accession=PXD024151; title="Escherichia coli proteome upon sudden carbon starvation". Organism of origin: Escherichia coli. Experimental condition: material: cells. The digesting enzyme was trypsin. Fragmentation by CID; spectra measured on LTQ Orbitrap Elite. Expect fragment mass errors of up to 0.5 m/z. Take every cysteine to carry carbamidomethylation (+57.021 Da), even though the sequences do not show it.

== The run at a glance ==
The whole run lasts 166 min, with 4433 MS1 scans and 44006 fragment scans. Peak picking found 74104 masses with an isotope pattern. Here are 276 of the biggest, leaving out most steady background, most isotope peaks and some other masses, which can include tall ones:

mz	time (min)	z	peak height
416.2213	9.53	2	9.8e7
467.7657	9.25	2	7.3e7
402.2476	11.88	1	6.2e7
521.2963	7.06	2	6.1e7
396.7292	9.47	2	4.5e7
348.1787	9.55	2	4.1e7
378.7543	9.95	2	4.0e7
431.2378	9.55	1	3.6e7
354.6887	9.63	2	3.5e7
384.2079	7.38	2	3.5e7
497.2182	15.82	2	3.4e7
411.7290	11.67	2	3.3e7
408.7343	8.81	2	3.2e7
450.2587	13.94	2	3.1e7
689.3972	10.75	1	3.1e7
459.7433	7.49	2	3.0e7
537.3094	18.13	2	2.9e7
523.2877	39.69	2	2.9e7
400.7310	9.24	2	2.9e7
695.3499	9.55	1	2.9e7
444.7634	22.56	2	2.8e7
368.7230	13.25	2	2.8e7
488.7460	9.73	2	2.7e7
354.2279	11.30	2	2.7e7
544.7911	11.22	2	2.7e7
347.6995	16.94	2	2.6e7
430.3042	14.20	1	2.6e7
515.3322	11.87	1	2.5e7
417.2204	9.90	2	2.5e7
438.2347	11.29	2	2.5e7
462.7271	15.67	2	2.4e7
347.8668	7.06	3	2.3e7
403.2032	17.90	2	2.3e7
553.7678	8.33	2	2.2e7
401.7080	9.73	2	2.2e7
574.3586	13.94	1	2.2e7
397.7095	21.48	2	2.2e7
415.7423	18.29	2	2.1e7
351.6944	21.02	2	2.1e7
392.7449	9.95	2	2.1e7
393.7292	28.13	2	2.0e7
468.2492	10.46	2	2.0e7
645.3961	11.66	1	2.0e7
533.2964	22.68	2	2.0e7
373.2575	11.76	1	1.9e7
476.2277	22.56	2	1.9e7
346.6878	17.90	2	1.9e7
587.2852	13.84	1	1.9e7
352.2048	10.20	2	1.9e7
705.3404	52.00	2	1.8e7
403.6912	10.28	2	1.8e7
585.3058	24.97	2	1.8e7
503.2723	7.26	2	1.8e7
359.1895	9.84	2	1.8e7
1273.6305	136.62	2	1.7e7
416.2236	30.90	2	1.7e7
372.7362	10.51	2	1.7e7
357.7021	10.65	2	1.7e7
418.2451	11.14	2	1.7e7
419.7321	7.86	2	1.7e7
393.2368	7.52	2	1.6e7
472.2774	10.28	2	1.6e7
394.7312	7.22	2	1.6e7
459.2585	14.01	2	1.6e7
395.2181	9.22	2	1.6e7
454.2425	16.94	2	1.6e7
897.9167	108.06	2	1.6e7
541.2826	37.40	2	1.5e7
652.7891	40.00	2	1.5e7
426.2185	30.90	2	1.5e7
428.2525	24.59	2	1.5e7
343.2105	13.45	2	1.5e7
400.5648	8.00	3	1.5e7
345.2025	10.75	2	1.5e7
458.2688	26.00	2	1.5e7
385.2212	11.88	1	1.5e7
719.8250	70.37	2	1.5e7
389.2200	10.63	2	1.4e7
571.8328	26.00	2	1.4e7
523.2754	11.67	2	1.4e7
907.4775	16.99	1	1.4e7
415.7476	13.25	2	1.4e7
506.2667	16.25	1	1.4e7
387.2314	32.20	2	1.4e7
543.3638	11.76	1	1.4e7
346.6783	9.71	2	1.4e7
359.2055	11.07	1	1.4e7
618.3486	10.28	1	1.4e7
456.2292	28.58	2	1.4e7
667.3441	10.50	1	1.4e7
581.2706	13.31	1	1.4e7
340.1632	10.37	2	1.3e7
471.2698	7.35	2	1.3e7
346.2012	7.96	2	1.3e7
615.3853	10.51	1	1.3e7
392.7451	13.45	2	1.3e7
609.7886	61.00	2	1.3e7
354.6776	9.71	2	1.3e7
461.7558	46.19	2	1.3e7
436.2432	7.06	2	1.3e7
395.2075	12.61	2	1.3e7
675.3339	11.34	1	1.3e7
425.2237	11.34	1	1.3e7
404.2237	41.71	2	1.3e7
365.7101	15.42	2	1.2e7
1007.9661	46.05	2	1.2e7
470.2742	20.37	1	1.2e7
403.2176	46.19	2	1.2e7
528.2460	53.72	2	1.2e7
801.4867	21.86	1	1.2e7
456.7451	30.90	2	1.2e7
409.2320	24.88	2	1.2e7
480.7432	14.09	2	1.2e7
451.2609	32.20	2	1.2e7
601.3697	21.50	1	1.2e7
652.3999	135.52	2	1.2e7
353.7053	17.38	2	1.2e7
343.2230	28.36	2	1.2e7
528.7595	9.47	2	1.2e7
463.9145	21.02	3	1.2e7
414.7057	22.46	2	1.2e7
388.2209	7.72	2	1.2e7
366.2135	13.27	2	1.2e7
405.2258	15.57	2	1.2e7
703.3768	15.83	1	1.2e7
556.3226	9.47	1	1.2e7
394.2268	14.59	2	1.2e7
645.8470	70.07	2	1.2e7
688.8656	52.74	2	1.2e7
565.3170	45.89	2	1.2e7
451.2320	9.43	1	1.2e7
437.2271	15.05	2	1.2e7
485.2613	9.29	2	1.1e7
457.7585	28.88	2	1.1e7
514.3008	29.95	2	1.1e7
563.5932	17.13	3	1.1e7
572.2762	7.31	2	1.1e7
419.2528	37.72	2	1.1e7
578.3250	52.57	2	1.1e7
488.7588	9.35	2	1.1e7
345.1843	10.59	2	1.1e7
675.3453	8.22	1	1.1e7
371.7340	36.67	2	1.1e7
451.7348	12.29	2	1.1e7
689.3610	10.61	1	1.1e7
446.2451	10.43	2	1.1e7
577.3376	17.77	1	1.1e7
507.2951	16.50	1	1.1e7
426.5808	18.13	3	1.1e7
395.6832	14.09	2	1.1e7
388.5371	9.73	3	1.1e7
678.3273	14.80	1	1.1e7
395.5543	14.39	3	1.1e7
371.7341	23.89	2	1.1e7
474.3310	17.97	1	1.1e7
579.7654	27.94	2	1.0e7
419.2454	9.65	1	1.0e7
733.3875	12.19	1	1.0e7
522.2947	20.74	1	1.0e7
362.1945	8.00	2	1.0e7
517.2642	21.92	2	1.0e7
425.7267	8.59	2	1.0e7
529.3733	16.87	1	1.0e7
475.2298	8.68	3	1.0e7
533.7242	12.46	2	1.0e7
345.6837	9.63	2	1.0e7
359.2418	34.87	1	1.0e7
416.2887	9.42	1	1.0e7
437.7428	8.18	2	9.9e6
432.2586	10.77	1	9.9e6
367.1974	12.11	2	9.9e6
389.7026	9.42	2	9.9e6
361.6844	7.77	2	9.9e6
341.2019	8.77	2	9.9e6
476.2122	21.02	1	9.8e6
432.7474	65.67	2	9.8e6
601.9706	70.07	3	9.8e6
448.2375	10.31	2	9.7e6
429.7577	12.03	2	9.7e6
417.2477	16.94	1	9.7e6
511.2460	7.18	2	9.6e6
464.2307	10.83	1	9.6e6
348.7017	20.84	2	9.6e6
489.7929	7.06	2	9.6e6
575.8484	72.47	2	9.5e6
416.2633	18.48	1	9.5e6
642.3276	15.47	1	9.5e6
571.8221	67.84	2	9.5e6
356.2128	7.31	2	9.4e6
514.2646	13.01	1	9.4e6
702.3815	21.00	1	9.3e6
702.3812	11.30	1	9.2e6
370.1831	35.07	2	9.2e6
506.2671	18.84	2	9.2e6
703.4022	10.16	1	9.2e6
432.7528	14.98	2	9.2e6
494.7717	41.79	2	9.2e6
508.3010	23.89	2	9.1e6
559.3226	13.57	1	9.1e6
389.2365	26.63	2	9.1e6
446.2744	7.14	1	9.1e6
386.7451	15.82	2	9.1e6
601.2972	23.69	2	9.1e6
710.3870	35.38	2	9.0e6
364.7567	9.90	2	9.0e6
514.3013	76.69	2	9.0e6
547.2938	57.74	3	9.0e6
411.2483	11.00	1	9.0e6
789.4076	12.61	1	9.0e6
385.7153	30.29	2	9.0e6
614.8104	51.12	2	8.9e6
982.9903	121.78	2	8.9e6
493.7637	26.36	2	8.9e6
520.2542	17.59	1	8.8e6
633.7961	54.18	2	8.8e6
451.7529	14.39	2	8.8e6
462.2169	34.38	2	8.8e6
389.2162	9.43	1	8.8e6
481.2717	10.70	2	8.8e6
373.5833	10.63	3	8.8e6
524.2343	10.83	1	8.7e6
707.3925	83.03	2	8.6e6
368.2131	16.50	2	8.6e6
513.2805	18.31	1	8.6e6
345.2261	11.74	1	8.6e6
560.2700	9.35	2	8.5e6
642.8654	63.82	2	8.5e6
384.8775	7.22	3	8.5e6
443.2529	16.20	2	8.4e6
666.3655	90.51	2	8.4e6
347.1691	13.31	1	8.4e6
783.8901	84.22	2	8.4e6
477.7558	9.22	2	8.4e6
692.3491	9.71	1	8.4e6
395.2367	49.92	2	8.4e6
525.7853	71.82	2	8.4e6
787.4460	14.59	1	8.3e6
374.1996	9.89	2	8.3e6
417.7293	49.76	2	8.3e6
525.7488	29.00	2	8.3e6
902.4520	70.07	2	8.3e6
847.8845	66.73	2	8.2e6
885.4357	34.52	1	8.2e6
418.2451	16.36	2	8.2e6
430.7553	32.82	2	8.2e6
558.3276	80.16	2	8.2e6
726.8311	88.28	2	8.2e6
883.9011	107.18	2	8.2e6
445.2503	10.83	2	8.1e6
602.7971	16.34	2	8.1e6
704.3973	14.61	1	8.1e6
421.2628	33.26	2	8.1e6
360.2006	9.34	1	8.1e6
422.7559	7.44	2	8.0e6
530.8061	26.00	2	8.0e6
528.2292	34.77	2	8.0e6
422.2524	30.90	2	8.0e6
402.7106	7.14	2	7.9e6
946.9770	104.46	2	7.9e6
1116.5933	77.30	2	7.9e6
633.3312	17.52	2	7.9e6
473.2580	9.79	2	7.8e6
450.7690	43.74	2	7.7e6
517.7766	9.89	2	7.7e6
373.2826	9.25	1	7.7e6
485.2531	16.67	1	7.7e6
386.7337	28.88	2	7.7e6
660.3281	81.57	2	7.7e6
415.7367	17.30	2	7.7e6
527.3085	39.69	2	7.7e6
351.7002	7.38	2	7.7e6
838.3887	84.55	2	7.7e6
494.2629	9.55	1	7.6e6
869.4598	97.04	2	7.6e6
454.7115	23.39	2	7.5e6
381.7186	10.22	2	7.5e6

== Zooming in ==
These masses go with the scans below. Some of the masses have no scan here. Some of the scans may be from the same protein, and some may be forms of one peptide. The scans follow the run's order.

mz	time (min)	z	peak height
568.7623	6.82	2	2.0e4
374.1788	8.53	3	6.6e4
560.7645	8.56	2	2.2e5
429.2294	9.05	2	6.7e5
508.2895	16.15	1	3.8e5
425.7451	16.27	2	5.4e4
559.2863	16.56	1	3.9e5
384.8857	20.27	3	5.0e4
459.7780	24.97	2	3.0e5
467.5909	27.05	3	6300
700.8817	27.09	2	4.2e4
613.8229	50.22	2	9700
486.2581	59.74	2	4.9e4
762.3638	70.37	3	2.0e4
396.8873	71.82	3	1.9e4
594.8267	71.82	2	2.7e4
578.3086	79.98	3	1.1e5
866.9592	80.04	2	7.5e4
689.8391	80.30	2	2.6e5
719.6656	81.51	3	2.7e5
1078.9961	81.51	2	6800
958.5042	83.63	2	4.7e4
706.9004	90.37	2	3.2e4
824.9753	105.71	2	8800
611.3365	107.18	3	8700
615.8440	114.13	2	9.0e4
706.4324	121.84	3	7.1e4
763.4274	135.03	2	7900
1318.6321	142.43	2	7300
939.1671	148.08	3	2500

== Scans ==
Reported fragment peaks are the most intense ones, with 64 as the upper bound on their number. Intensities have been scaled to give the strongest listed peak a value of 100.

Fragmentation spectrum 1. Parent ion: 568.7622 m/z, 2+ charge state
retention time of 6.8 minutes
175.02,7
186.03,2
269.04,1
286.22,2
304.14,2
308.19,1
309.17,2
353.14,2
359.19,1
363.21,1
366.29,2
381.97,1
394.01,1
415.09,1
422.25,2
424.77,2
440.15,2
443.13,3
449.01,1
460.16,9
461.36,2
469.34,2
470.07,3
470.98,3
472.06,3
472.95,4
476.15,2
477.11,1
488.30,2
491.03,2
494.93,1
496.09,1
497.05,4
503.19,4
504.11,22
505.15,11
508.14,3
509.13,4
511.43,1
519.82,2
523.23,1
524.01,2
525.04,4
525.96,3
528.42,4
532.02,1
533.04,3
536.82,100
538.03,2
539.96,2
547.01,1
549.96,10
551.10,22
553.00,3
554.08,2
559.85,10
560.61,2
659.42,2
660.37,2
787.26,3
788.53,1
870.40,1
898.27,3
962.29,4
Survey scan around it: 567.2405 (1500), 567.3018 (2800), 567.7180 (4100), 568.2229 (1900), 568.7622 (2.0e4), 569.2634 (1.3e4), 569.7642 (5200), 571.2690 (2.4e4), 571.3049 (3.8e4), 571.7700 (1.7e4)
Possible identities:
1. ANM[Oxidation]QSERER (99%)
Fragment ions:
559.85: parent-H2O++
460.16: y3
175.02: y1
962.29: b8
787.26: y6-NH3
304.14: y2
461.36: y3 13C

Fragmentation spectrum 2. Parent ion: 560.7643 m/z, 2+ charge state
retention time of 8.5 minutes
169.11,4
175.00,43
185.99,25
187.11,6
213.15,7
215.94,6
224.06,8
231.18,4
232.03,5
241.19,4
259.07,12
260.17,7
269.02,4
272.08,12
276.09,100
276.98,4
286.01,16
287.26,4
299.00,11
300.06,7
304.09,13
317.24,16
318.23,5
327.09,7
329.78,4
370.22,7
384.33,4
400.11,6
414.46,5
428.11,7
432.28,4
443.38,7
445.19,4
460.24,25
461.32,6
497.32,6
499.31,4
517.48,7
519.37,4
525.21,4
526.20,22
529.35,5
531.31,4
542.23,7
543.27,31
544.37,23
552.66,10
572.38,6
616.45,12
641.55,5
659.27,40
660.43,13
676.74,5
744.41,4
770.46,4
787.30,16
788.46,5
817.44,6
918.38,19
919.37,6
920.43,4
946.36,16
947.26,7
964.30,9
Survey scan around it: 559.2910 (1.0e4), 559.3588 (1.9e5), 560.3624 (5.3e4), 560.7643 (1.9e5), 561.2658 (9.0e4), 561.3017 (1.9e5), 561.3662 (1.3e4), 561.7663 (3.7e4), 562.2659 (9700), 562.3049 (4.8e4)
Against scan 1, this peptide measures about 16.00 Da lighter. Recurring here: scan 1's y1, y2 and y3. Shifted by that mass: that scan's b8 to 946.36.
Possible identities:
1. ANMQSERER (99%)
Fragment ions:
175.00: y1
659.27: y5-NH3
185.99: b2
460.24: y3
918.38: y7-NH3 or a8
286.01: y2-H2O or y4-H2O++
317.24: b3
787.30: y6-NH3
946.36: b8
660.43: y5-NH3 13C
304.09: y2
299.00: b3-H2O
552.66: parent-NH3++
428.11: b4-NH3
947.26: b8 13C
461.32: y3 13C
817.44: b7
788.46: y6-NH3 13C
169.11: b2-NH3
525.21: y8++
445.19: b4

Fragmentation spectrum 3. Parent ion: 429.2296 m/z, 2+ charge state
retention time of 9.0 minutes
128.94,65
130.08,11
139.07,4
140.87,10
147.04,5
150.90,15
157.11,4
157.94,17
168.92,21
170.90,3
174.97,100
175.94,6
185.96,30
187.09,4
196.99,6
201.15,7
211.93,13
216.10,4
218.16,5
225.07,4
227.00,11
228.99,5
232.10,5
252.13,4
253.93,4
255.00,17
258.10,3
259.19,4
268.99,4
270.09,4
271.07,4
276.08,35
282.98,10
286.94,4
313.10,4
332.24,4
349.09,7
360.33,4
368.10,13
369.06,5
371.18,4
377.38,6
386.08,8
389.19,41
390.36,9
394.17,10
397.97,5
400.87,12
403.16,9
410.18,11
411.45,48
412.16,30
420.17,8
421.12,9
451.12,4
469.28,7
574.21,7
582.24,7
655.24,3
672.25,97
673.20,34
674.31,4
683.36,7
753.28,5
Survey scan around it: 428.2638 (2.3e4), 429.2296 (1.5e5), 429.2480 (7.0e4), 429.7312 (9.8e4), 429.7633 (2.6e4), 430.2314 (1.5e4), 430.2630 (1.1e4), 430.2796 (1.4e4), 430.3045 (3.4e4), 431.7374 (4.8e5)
Possible identities:
1. GKN[Ammonia-loss]GELTR (70%)
2. anything else (30%)
Fragment ions:
174.97: y1
672.25: y6
389.19: y3
276.08: y2
673.20: y6 13C
185.96: b2
168.92: b2-NH3
255.00: a3
157.94: a2 or y1-NH3
400.87: y7++
282.98: b3
390.36: y3 13C
421.12: parent-NH3++
420.17: parent-H2O++
683.36: b7
582.24: b6
451.12: b5-H2O
371.18: y3-H2O
258.10: y2-H2O

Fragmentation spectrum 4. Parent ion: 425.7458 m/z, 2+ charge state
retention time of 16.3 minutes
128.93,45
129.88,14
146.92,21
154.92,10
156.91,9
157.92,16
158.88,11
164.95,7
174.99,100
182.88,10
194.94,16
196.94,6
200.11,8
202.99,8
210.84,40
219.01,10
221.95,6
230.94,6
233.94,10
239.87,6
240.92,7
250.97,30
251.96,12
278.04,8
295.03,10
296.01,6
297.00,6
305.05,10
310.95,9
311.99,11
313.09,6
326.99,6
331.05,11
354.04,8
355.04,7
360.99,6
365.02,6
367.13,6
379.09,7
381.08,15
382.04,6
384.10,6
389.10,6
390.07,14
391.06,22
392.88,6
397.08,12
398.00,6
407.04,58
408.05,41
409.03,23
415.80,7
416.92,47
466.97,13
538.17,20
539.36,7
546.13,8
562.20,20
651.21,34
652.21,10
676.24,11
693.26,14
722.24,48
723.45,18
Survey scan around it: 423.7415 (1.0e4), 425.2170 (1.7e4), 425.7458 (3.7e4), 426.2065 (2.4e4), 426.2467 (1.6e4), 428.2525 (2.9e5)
Possible identities:
1. KALAYER (98%)
Fragment ions:
174.99: y1
722.24: y6
416.92: parent-H2O++
651.21: y5
538.17: y4
466.97: y3
676.24: b6
295.03: b3-H2O
652.21: y5 13C
200.11: b2
539.36: y4 13C
313.09: b3
367.13: b4-NH3
384.10: b4

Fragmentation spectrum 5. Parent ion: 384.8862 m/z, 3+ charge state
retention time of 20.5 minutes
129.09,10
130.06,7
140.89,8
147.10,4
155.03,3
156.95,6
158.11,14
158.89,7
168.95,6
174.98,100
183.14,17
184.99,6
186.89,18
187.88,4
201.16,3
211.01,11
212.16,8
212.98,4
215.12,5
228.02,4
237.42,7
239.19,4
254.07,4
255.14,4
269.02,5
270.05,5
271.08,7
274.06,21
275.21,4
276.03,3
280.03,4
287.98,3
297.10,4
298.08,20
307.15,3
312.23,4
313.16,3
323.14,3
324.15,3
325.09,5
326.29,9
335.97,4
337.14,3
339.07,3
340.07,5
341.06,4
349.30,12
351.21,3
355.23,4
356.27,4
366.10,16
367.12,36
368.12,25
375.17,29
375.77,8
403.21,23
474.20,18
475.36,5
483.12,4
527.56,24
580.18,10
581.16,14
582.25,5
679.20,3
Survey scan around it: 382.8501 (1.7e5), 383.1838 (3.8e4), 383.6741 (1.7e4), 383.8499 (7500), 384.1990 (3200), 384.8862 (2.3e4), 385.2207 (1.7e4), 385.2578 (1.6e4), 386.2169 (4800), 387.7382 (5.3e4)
Possible identities:
1. [Gln->pyro-Glu]-QVIGQVAADLR (99%)
Fragment ions:
174.98: y1
367.12: b8-H2O++
403.21: y3
474.20: y4
183.14: a2
158.11: y1-NH3
211.01: b2
375.77: b8++
475.36: y4 13C
679.20: b7
324.15: b3

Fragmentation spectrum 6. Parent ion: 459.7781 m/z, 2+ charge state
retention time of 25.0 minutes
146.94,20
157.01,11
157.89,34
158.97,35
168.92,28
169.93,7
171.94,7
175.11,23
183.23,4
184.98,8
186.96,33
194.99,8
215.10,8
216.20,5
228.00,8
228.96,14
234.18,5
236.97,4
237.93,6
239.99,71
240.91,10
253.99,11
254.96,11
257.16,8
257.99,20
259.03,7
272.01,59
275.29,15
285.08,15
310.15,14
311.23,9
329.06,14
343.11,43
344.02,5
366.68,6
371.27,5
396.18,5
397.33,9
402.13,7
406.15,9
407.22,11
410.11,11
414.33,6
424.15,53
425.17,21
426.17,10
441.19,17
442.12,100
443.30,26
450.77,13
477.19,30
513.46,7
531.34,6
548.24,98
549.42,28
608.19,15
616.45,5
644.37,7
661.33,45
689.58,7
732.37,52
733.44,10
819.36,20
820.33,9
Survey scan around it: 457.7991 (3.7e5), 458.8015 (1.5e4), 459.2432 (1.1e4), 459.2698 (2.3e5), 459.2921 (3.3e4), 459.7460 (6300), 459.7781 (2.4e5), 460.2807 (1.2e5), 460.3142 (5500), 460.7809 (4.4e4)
Possible identities:
1. VSAIAAMKK (99%)
Fragment ions:
442.12: b5
548.24: y5
239.99: b3-H2O
424.15: b5-H2O
732.37: y7
661.33: y6
158.97: a2
186.96: b2
477.19: y4
168.92: b2-H2O
549.42: y5 13C
443.30: b5 13C
425.17: b5-H2O 13C
819.36: y8
257.99: b3
146.94: y1
450.77: parent-H2O++
410.11: y8++
733.44: y7 13C
406.15: y3
820.33: y8 13C
257.16: y2-H2O
366.68: y7++
371.27: b4

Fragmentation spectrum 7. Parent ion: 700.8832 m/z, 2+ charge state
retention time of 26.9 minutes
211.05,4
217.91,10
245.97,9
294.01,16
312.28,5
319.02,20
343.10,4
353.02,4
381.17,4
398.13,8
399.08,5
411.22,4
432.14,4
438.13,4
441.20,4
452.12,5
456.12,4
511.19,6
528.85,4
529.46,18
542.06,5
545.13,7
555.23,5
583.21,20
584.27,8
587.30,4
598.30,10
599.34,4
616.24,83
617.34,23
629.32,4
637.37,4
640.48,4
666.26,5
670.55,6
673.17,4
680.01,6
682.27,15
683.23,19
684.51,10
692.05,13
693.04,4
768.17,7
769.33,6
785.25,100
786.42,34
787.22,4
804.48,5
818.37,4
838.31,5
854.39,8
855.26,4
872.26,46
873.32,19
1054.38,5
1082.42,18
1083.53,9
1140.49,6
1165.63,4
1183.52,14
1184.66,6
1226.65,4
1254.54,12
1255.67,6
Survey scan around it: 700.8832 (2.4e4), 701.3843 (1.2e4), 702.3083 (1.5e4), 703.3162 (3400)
Possible identities:
1. RIQGQSDSPLTAK (99%)
Fragment ions:
785.25: b7
616.24: y6
872.26: b8
786.42: b7 13C
617.34: y6 13C
319.02: y3
583.21: b5
873.32: b8 13C
1082.42: b10
1183.52: b11
692.05: parent-H2O++
1254.54: b12
598.30: y6-H2O
217.91: y2
1083.53: b10 13C
398.13: b3
854.39: b8-H2O
584.27: b5 13C
768.17: b7-NH3
1255.67: b12 13C
1184.66: b11 13C
511.19: y5-H2O
555.23: a5
432.14: y4
818.37: y8
438.13: b4-NH3
599.34: y6-H2O 13C
381.17: b3-NH3

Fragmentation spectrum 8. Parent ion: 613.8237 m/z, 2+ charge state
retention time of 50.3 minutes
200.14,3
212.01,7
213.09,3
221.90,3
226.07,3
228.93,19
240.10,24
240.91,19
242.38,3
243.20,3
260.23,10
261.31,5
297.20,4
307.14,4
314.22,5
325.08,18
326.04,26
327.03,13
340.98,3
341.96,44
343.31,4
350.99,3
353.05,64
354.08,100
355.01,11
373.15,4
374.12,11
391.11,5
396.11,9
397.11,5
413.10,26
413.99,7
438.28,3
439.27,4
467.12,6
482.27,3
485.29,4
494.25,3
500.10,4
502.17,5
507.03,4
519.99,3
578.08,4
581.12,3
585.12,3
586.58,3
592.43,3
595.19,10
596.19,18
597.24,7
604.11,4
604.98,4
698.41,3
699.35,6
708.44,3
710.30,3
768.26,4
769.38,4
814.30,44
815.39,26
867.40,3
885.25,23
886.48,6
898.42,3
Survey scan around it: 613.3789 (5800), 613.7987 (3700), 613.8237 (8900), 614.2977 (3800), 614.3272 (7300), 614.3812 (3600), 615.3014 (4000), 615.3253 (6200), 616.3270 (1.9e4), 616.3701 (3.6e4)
Possible identities:
1. NNIAPQSPVMR (90%)
Fragment ions:
814.30: y7
341.96: b3
413.10: b4
815.39: y7 13C
885.25: y8
228.93: b2
325.08: b3-NH3
396.11: b4-NH3
413.99: b4 13C
212.01: b2-NH3
502.17: y4
867.40: y8-H2O

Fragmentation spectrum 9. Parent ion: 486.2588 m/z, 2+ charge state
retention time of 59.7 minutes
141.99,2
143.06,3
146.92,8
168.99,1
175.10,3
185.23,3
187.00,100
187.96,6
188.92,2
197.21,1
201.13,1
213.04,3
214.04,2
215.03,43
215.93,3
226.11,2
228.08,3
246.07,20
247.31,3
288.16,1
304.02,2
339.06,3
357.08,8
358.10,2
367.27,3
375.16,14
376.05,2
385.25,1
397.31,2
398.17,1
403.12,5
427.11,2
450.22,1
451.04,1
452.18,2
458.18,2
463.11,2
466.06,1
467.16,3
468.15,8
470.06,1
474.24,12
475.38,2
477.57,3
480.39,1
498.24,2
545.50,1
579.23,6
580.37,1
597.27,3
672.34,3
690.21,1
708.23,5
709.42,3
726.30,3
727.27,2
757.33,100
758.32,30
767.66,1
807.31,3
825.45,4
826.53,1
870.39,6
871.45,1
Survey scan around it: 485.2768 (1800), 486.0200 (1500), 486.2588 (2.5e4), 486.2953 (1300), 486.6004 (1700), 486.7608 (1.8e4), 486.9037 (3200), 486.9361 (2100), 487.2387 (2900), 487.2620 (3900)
Possible identities:
1. TLN[Ammonia-loss]DAVEVK (75%)
2. anything else (25%)
Fragment ions:
757.33: y7
187.00: a2
215.03: b2
758.32: y7 13C
246.07: y2
375.16: y3
474.24: y4
146.92: y1
357.08: y3-H2O
870.39: y8
579.23: b6-H2O
708.23: b7-H2O
825.45: b8
726.30: b7
709.42: b7-H2O 13C
807.31: b8-H2O
597.27: b6
228.08: y2-H2O
376.05: y3 13C
727.27: b7 13C
475.38: y4 13C
871.45: y8 13C
826.53: b8 13C
580.37: b6-H2O 13C

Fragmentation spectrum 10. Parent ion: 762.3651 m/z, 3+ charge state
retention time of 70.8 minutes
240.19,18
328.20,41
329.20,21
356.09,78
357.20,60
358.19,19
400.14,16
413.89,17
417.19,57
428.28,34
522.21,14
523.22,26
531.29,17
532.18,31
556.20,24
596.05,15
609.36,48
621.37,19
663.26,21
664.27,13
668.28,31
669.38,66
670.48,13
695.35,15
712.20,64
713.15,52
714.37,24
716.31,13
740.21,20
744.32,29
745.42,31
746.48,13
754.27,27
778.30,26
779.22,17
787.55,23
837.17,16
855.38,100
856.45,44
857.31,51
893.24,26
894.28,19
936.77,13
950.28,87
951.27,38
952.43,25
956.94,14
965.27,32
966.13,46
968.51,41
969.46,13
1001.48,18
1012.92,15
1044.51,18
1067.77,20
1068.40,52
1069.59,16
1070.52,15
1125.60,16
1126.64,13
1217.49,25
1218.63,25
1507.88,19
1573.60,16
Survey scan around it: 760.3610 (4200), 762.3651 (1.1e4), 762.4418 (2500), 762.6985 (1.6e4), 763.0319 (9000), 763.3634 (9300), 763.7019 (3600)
Possible identities:
1. KAGVPCVPGSDGPLGDDMDKNR (99%)
Fragment ions:
950.28: y8
356.09: b4
712.20: b7
417.19: y3
1068.40: b11
609.36: y11++
951.27: y8 13C
965.27: y18++
668.28: b14++
745.42: b16-H2O++
532.18: y4
754.27: b16++
893.24: y7
778.30: y6
1217.49: y11
787.55: y15++
663.26: y5
894.28: y7 13C
1573.60: y15
837.17: y16++
400.14: y3-NH3
1069.59: b11 13C

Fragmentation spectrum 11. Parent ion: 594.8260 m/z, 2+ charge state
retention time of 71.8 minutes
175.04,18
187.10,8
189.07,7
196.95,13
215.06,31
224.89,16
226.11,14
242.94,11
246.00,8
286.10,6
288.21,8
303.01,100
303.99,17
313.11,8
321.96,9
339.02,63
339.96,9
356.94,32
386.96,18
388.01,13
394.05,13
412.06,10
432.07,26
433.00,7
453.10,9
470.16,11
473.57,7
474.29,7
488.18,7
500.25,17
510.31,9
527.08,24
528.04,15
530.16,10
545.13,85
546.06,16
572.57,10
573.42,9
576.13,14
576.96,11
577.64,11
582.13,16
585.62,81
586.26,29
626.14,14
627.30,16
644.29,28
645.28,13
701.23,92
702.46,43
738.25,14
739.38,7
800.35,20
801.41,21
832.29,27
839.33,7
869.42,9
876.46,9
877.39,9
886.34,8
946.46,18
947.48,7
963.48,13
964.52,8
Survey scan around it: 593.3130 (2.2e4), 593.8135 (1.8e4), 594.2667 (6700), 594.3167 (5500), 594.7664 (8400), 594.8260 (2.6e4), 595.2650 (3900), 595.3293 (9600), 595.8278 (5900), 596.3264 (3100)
Possible identities:
1. ELNMGVLEKR (99%)
Fragment ions:
303.01: y2
701.23: y6
545.13: y4
585.62: parent-H2O++
339.02: b3-H2O
356.94: b3
215.06: a2
644.29: y5
832.29: y7
432.07: y3
527.08: b5-H2O
946.46: y8
175.04: y1
546.06: y4 13C
224.89: b2-H2O
626.14: b6-H2O
645.28: y5 13C
242.94: b2
530.16: y9++
886.34: b8
488.18: b4
433.00: y3 13C
473.57: y8++
947.48: y8 13C
286.10: y2-NH3

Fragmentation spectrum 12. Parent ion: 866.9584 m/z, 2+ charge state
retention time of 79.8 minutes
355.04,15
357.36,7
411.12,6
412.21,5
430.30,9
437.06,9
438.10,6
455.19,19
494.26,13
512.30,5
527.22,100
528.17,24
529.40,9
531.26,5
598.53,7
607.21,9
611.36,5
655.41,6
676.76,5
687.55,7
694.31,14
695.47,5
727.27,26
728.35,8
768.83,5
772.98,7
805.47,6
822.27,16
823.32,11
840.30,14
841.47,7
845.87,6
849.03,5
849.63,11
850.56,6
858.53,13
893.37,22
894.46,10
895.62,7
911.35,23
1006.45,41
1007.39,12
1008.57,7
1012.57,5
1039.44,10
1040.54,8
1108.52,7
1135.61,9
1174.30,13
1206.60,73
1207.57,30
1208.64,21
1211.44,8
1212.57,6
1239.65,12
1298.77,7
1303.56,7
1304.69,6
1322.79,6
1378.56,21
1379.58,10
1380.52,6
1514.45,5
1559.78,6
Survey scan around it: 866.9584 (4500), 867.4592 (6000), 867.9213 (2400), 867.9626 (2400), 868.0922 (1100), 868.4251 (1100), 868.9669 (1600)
Possible identities:
1. VVRGDAELAQSISMTR (99%)
Fragment ions:
527.22: b5
1206.60: y11
1006.45: y9
1207.57: y11 13C
727.27: b7
528.17: b5 13C
911.35: b9
893.37: y8
1378.56: y13
822.27: y7
355.04: b3
694.31: y6
840.30: b8
494.26: y4
1239.65: b12
1007.39: y9 13C
1379.58: y13 13C
894.46: y8 13C
1039.44: b10
607.21: y5
1135.61: y10
1040.54: b10 13C
728.35: b7 13C
1108.52: b11-H2O
841.47: b8 13C
1303.56: y12-H2O
1304.69: y12-H2O 13C
695.47: y6 13C
412.21: b4

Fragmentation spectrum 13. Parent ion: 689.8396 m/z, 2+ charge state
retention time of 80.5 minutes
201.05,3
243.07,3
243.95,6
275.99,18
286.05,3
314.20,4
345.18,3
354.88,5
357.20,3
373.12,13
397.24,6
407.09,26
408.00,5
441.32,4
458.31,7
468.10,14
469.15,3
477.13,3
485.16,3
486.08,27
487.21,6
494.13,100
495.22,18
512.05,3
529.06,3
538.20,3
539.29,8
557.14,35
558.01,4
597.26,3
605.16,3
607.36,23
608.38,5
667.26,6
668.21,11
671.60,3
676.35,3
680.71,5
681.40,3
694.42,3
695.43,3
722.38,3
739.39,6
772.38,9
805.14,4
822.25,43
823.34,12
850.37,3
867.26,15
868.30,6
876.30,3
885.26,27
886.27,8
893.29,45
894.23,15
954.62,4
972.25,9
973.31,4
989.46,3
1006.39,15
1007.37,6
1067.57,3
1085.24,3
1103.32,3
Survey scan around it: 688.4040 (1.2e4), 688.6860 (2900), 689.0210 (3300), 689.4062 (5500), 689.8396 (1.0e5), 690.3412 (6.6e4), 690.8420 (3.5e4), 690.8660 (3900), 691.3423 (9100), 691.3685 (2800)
Relative to scan 12, the neutral mass is about 354.24 Da lighter. Shared peaks include that scan's y4, y5, y7, y8 and y9. Moved by the same mass: that scan's b7 to 373.12 (b4 here), b8 to 486.08 (b5 here), b9 to 557.14 (b6 here), b12 to 885.26 (b9 here).
Possible identities:
1. GDAELAQSISMTR (99%)
Fragment ions:
494.13: y4
893.29: y8
822.25: y7
557.14: b6
486.08: b5
885.26: b9
407.09: y3
607.36: y5
495.22: y4 13C
275.99: y2
867.26: b9-H2O
1006.39: y9
894.23: y8 13C
468.10: b5-H2O
373.12: b4
823.34: y7 13C
668.21: b7-NH3
772.38: b8
972.25: b10
886.27: b9 13C
667.26: b7-H2O
1007.37: y9 13C
243.95: b3
487.21: b5 13C
408.00: y3 13C
608.38: y5 13C
680.71: parent-H2O++
973.31: b10 13C
558.01: b6 13C
469.15: b5-H2O 13C
1103.32: b11
876.30: y8-NH3
989.46: y9-NH3
477.13: y4-NH3

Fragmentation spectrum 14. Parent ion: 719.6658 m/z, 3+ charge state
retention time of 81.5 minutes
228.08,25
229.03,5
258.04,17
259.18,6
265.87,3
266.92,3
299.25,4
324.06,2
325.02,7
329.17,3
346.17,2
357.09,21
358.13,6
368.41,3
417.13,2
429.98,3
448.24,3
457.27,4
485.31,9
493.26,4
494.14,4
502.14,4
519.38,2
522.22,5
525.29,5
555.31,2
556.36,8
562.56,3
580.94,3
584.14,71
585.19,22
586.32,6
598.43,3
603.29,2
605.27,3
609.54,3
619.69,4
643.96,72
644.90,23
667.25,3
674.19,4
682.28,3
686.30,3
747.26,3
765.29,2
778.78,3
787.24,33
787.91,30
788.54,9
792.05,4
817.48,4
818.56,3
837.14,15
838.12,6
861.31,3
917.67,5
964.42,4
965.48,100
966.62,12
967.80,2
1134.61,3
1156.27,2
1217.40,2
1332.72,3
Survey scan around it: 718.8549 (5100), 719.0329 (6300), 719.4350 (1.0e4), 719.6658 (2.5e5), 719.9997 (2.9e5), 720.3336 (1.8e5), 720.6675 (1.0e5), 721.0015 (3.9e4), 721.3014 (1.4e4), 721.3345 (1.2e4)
Compared with scan 10, this peptide measures about 128.10 Da lighter. The peaks in common include scan 10's y3, y11, y15++, y16++ and y18++. Moved by the same mass: that scan's b4 to 228.08 (b3 here), b7 to 584.14 (b6 here).
Possible identities:
1. AGVPCVPGSDGPLGDDMDKNR (99%)
Fragment ions:
965.48: y18++
643.96: y18+++
584.14: b6
787.24: y15++
228.08: b3
585.19: b6 13C
837.14: y16++
485.31: b5
325.02: b4
580.94: y10++
417.13: y3
1217.40: y11

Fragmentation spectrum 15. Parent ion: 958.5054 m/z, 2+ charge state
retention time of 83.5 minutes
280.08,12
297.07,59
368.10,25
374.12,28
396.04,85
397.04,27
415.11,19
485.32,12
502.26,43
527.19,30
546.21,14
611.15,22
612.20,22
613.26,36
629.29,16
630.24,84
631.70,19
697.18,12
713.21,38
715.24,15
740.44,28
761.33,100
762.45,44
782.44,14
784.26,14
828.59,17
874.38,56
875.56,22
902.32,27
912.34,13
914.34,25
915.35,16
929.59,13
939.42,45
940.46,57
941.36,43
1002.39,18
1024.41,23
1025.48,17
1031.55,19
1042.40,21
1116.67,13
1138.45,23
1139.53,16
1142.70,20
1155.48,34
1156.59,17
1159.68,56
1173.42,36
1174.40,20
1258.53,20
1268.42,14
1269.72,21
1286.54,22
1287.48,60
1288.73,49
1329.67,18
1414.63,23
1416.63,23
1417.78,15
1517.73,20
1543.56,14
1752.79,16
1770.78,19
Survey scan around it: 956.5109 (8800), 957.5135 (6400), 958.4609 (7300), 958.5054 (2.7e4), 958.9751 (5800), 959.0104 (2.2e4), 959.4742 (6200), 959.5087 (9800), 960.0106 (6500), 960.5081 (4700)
Possible identities:
1. LITATENGNQLMQQNIK (99%)
Fragment ions:
761.33: y6
630.24: y5
1287.48: y11
874.38: y7
762.45: y6 13C
502.26: y4
1173.42: y10
613.26: y5-NH3
1155.48: b11
374.12: y3
902.32: y16++
914.34: b9
1416.63: y12
1024.41: b10-H2O
1414.63: b13
1138.45: b11-NH3
611.15: b6-H2O
875.56: y7 13C
1286.54: b12
1042.40: b10
1517.73: y13
1174.40: y10 13C
1258.53: a12
1002.39: y8
1156.59: b11 13C
1025.48: b10-H2O 13C
629.29: b6
915.35: b9 13C
1139.53: b11-NH3 13C
1752.79: b16-NH3
715.24: a7
1417.78: y12 13C

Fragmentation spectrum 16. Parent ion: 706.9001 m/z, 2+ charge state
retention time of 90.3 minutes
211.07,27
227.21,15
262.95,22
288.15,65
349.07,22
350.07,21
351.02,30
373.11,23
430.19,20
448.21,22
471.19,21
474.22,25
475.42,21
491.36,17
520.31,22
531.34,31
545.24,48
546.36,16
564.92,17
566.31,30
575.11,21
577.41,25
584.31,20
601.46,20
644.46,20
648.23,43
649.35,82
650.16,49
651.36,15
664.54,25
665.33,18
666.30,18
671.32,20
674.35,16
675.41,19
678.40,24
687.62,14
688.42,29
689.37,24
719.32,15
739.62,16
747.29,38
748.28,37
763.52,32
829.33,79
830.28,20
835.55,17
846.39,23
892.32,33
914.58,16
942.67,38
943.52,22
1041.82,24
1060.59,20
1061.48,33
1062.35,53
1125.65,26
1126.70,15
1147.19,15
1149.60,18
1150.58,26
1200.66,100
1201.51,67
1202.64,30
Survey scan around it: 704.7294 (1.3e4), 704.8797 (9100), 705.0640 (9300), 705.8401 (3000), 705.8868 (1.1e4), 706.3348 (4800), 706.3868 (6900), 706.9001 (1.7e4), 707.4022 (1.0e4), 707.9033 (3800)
Relative to scan 5, the neutral mass is about 260.15 Da heavier. Recurring here: that scan's y4. Moved by the same mass: that scan's b2 to 471.19 (b4 here), b3 to 584.31 (b5 here).
Possible identities:
1. DKQVIGQVAADLR (99%)
Fragment ions:
649.35: y12++
829.33: y8
288.15: y2
545.24: y5
942.67: y9
566.31: b5-H2O
1125.65: b11
474.22: y4
943.52: y9 13C
471.19: b4
644.46: y6
584.31: b5
830.28: y8 13C
546.36: y5 13C
1126.70: b11 13C

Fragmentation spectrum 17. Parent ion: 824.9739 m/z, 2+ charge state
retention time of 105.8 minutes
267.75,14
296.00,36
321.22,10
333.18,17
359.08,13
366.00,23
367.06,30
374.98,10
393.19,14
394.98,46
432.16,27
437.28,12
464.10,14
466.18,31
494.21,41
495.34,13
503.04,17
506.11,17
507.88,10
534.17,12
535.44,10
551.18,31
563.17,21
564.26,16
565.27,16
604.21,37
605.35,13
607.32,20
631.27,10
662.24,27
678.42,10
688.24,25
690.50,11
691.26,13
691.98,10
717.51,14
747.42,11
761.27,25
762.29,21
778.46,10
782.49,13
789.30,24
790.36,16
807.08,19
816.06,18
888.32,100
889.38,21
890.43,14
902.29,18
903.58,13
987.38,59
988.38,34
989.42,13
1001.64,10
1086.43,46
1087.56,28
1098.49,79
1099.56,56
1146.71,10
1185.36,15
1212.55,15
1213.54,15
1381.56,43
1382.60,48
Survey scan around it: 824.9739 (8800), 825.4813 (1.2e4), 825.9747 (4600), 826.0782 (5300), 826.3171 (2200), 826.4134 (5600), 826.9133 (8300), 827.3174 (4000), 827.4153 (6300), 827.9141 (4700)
Possible identities:
1. APVPVVVVGNLTAGGNGK (99%)
Fragment ions:
888.32: y10
987.38: y11
1086.43: y12
1381.56: y15
494.21: y11++
604.21: y7
988.38: y11 13C
1087.56: y12 13C
662.24: b7
432.16: y5
761.27: b8
789.30: y17++
563.17: b6
889.38: y10 13C
816.06: parent-H2O++
503.04: y6
464.10: b5
691.26: y15++
605.35: y7 13C
374.98: y4

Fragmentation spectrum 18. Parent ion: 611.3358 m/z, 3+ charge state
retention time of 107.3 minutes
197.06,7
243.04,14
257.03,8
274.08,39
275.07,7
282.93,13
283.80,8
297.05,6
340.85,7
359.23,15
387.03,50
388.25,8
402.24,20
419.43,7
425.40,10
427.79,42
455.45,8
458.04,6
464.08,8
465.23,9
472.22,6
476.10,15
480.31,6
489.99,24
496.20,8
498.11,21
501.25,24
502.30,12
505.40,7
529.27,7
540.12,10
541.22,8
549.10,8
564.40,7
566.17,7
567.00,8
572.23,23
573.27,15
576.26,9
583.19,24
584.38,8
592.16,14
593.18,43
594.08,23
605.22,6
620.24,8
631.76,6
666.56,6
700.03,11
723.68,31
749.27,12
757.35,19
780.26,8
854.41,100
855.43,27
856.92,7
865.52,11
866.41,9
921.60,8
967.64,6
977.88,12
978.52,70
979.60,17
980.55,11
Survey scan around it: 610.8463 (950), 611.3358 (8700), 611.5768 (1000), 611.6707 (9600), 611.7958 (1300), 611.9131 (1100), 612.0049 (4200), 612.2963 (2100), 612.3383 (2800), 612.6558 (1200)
Possible identities:
1. SGEIPMHLLPGQAVNLR (99%)
Fragment ions:
854.41: y8
978.52: b9
387.03: b4
427.79: y8++
274.08: b3
723.68: y13++
855.43: y8 13C
489.99: b9++
501.25: y4
572.23: y5
402.24: y3
757.35: y7
979.60: b9 13C
529.27: b10-H2O++
967.64: y9

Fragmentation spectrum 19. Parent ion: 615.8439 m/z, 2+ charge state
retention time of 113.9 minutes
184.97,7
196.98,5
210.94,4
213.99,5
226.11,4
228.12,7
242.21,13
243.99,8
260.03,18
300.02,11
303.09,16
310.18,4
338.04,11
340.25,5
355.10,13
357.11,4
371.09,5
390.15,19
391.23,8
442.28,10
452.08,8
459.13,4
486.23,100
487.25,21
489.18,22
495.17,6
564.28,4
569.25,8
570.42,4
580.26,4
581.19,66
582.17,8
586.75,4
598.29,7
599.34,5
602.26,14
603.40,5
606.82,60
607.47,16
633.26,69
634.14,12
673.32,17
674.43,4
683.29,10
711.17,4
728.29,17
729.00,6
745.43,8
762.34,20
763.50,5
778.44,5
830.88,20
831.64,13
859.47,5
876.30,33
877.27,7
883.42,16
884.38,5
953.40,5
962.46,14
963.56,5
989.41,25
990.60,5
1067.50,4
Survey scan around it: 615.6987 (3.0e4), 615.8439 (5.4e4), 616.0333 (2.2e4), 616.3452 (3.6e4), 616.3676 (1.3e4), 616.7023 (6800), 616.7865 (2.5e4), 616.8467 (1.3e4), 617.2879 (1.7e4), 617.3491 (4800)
Possible identities:
1. QLLNEFPELK (99%)
Fragment ions:
486.23: y4
633.26: y5
581.19: b5-NH3
606.82: parent-H2O++
876.30: y7
989.41: y8
487.25: y4 13C
762.34: y6
260.03: y2
728.29: b6-NH3
242.21: b2 or y2-H2O
355.10: b3
634.14: y5 13C
338.04: b3-NH3
452.08: b4-NH3
745.43: b6
582.17: b5-NH3 13C
877.27: y7 13C
598.29: b5
495.17: y8++
371.09: y3-H2O
990.60: y8 13C
213.99: a2
763.50: y6 13C
953.40: b8-H2O
1067.50: b9-NH3
580.26: b5-H2O

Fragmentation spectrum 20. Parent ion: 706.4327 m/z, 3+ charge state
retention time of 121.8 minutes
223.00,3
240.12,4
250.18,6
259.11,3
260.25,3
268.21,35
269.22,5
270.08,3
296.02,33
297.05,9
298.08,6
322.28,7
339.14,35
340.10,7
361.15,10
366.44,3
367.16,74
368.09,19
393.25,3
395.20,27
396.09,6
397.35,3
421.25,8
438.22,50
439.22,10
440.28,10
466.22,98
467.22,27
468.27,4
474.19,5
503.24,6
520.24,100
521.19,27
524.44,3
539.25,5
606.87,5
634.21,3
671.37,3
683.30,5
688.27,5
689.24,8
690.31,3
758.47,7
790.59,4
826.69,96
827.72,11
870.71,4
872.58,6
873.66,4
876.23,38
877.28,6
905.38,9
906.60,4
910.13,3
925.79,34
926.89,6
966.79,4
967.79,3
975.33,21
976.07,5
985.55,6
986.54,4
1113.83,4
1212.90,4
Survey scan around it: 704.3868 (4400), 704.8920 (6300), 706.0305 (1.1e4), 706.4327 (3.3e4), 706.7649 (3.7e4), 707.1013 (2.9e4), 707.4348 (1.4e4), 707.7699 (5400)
Possible identities:
1. APVVVPAGVDVKINGQVITIK (99%)
Fragment ions:
466.22: b5
826.69: y16++
367.16: b4
438.22: a5
876.23: y17++
339.14: a4
268.21: b3
925.79: y18++
467.22: b5 13C
975.33: y19++
368.09: b4 13C
361.15: y3
905.38: b10
758.47: y7
985.55: y9
250.18: b3-H2O
872.58: y8
606.87: y11++
474.19: y4
240.12: a3
873.66: y8 13C
634.21: b7
260.25: y2
671.37: b14-H2O++

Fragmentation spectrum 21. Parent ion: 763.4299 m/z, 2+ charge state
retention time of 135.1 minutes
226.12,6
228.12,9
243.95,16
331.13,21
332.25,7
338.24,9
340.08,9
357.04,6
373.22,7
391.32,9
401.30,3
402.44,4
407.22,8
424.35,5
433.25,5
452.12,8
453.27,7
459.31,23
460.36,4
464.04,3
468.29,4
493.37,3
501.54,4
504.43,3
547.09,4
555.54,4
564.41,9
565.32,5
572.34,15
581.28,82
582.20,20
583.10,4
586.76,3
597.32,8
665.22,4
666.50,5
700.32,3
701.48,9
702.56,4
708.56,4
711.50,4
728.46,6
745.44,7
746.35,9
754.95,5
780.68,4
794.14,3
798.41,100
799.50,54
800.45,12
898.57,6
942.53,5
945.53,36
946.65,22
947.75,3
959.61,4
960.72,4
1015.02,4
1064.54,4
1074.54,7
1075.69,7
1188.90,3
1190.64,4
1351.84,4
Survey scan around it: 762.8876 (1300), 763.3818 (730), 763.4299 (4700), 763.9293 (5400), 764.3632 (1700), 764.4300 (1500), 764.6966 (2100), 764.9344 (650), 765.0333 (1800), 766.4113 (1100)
Possible identities:
1. [Gln->pyro-Glu]-QLLNEFPELKGVR (99%)
Fragment ions:
798.41: y7
581.28: b5
799.50: y7 13C
945.53: y8
459.31: y4
946.65: y8 13C
331.13: y3
582.20: b5 13C
572.34: y5
338.24: b3
701.48: y6
452.12: b4
1074.54: y9
728.46: b6
424.35: a4
460.36: y4 13C
702.56: y6 13C
1351.84: b12
700.32: a6

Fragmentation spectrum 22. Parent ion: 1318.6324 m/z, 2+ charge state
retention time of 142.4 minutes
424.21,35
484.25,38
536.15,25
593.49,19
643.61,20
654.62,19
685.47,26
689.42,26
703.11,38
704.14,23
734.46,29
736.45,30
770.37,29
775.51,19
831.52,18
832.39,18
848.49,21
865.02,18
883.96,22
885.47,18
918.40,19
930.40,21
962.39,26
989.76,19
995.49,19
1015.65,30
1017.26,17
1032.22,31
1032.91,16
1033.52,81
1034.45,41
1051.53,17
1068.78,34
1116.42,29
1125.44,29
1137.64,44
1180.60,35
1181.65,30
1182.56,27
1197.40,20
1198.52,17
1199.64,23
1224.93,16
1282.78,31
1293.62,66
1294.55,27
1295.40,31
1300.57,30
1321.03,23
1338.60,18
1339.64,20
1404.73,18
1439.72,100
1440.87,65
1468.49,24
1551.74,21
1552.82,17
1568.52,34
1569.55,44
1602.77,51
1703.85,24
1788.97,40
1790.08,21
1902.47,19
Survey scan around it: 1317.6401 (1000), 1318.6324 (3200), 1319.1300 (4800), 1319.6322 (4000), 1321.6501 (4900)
Possible identities:
1. AFAEENWWYLPVDAQLSGDEPAK (90%)
Fragment ions:
1439.72: y14
1293.62: b10-NH3
1440.87: y14 13C
1602.77: y15
1788.97: y16
703.11: y7
1180.60: b9-NH3
1015.65: y10
1181.65: b9-NH3 13C
1294.55: b10-NH3 13C
848.49: b7
1790.08: y16 13C
1197.40: b9
831.52: b7-NH3
1198.52: b9 13C
1017.26: b8-NH3

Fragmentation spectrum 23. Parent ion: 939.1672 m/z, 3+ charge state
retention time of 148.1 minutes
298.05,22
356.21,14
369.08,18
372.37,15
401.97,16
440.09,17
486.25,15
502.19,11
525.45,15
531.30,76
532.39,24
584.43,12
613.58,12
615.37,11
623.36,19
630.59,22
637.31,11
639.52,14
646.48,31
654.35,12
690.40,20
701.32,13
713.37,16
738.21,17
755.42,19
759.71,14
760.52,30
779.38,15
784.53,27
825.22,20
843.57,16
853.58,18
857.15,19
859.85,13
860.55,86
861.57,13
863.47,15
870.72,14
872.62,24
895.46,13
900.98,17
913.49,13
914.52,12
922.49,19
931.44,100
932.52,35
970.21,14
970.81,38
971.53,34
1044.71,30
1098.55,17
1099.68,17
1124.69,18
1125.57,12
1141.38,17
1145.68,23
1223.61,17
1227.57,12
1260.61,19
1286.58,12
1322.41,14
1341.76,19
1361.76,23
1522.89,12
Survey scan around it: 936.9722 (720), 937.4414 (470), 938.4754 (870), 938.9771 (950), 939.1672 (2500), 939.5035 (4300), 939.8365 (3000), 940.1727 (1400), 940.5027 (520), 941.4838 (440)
Possible identities:
1. DLSAQDKLVQQDLTDTLATLDKIDR (99%)
Fragment ions:
931.44: y8
860.55: y7
531.30: y4
970.81: b9
932.52: y8 13C
646.48: y5
1044.71: y9
532.39: y4 13C
1145.68: y10
1361.76: y12
1260.61: y11
1341.76: b12
853.58: b8-H2O
738.21: y13++
1098.55: b10
843.57: y7-NH3 or a8
863.47: y23+++
759.71: y6
913.49: y8-H2O
861.57: y7 13C
859.85: y15++

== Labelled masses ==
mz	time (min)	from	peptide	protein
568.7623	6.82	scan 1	ANM[Oxidation]QSERER	nuoB
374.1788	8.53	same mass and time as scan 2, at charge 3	ANMQSERER	nuoB
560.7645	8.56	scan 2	ANMQSERER	nuoB
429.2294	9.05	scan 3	GKN[Ammonia-loss]GELTR (uncertain)	rplF, if the peptide is right
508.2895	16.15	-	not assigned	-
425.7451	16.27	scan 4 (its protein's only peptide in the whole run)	KALAYER	gltP (rests on one peptide)
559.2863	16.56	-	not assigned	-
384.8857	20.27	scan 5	[Gln->pyro-Glu]-QVIGQVAADLR	rplF
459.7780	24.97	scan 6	VSAIAAMKK	accC
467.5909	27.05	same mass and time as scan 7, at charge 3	RIQGQSDSPLTAK	gpmB
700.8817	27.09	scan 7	RIQGQSDSPLTAK	gpmB
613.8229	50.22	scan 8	NNIAPQSPVMR	yjgM
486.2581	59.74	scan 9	TLN[Ammonia-loss]DAVEVK (uncertain)	rplF, if the peptide is right
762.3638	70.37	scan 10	KAGVPCVPGSDGPLGDDMDKNR	accC
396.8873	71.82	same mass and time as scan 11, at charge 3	ELNMGVLEKR	gpmB
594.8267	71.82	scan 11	ELNMGVLEKR	gpmB
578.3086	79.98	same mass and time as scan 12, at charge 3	VVRGDAELAQSISMTR	accC
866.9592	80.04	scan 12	VVRGDAELAQSISMTR	accC
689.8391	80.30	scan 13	GDAELAQSISMTR	accC
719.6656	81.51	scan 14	AGVPCVPGSDGPLGDDMDKNR	accC
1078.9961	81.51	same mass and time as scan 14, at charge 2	AGVPCVPGSDGPLGDDMDKNR	accC
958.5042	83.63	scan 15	LITATENGNQLMQQNIK	mscK
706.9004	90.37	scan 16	DKQVIGQVAADLR	rplF
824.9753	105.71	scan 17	APVPVVVVGNLTAGGNGK	lpxK
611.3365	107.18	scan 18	SGEIPMHLLPGQAVNLR	lpxK
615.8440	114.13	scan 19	QLLNEFPELK	nfuA
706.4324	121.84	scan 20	APVVVPAGVDVKINGQVITIK	rplF
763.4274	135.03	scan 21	[Gln->pyro-Glu]-QLLNEFPELKGVR	nfuA
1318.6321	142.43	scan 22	AFAEENWWYLPVDAQLSGDEPAK	lpxK
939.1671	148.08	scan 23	DLSAQDKLVQQDLTDTLATLDKIDR	mscK

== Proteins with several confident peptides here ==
- Scans 5, 16 and 20: 3 peptides of Large ribosomal subunit protein uL6 (rplF, P0AG57). These scans cover residues 7-27 and 137-149 of its 177 residues. Scans 3 and 9 may belong here too.
- Scans 6, 10, 12, 13 and 14: 5 peptides of Biotin carboxylase (accC, Q8X9B6). These scans cover residues 117-146 and 171-186 of its 449 residues.
- Scans 7 and 11: 2 peptides of Probable phosphoglycerate mutase GpmB (gpmB, P0A7A3). These scans cover residues 19-31 and 82-91 of its 215 residues.
- Scans 15 and 23: 2 peptides of Mechanosensitive channel MscK (mscK, P77338). These scans cover residues 59-83 and 301-317 of its 1120 residues.
- Scans 17, 18 and 22: 3 peptides of Tetraacyldisaccharide 4'-kinase (lpxK, Q8XDH0). These scans cover residues 44-61, 203-219 and 294-316 of its 328 residues.
- Scans 19 and 21: 2 peptides of Fe/S biogenesis protein NfuA (nfuA, P63022). These scans cover residues 166-178 of its 191 residues.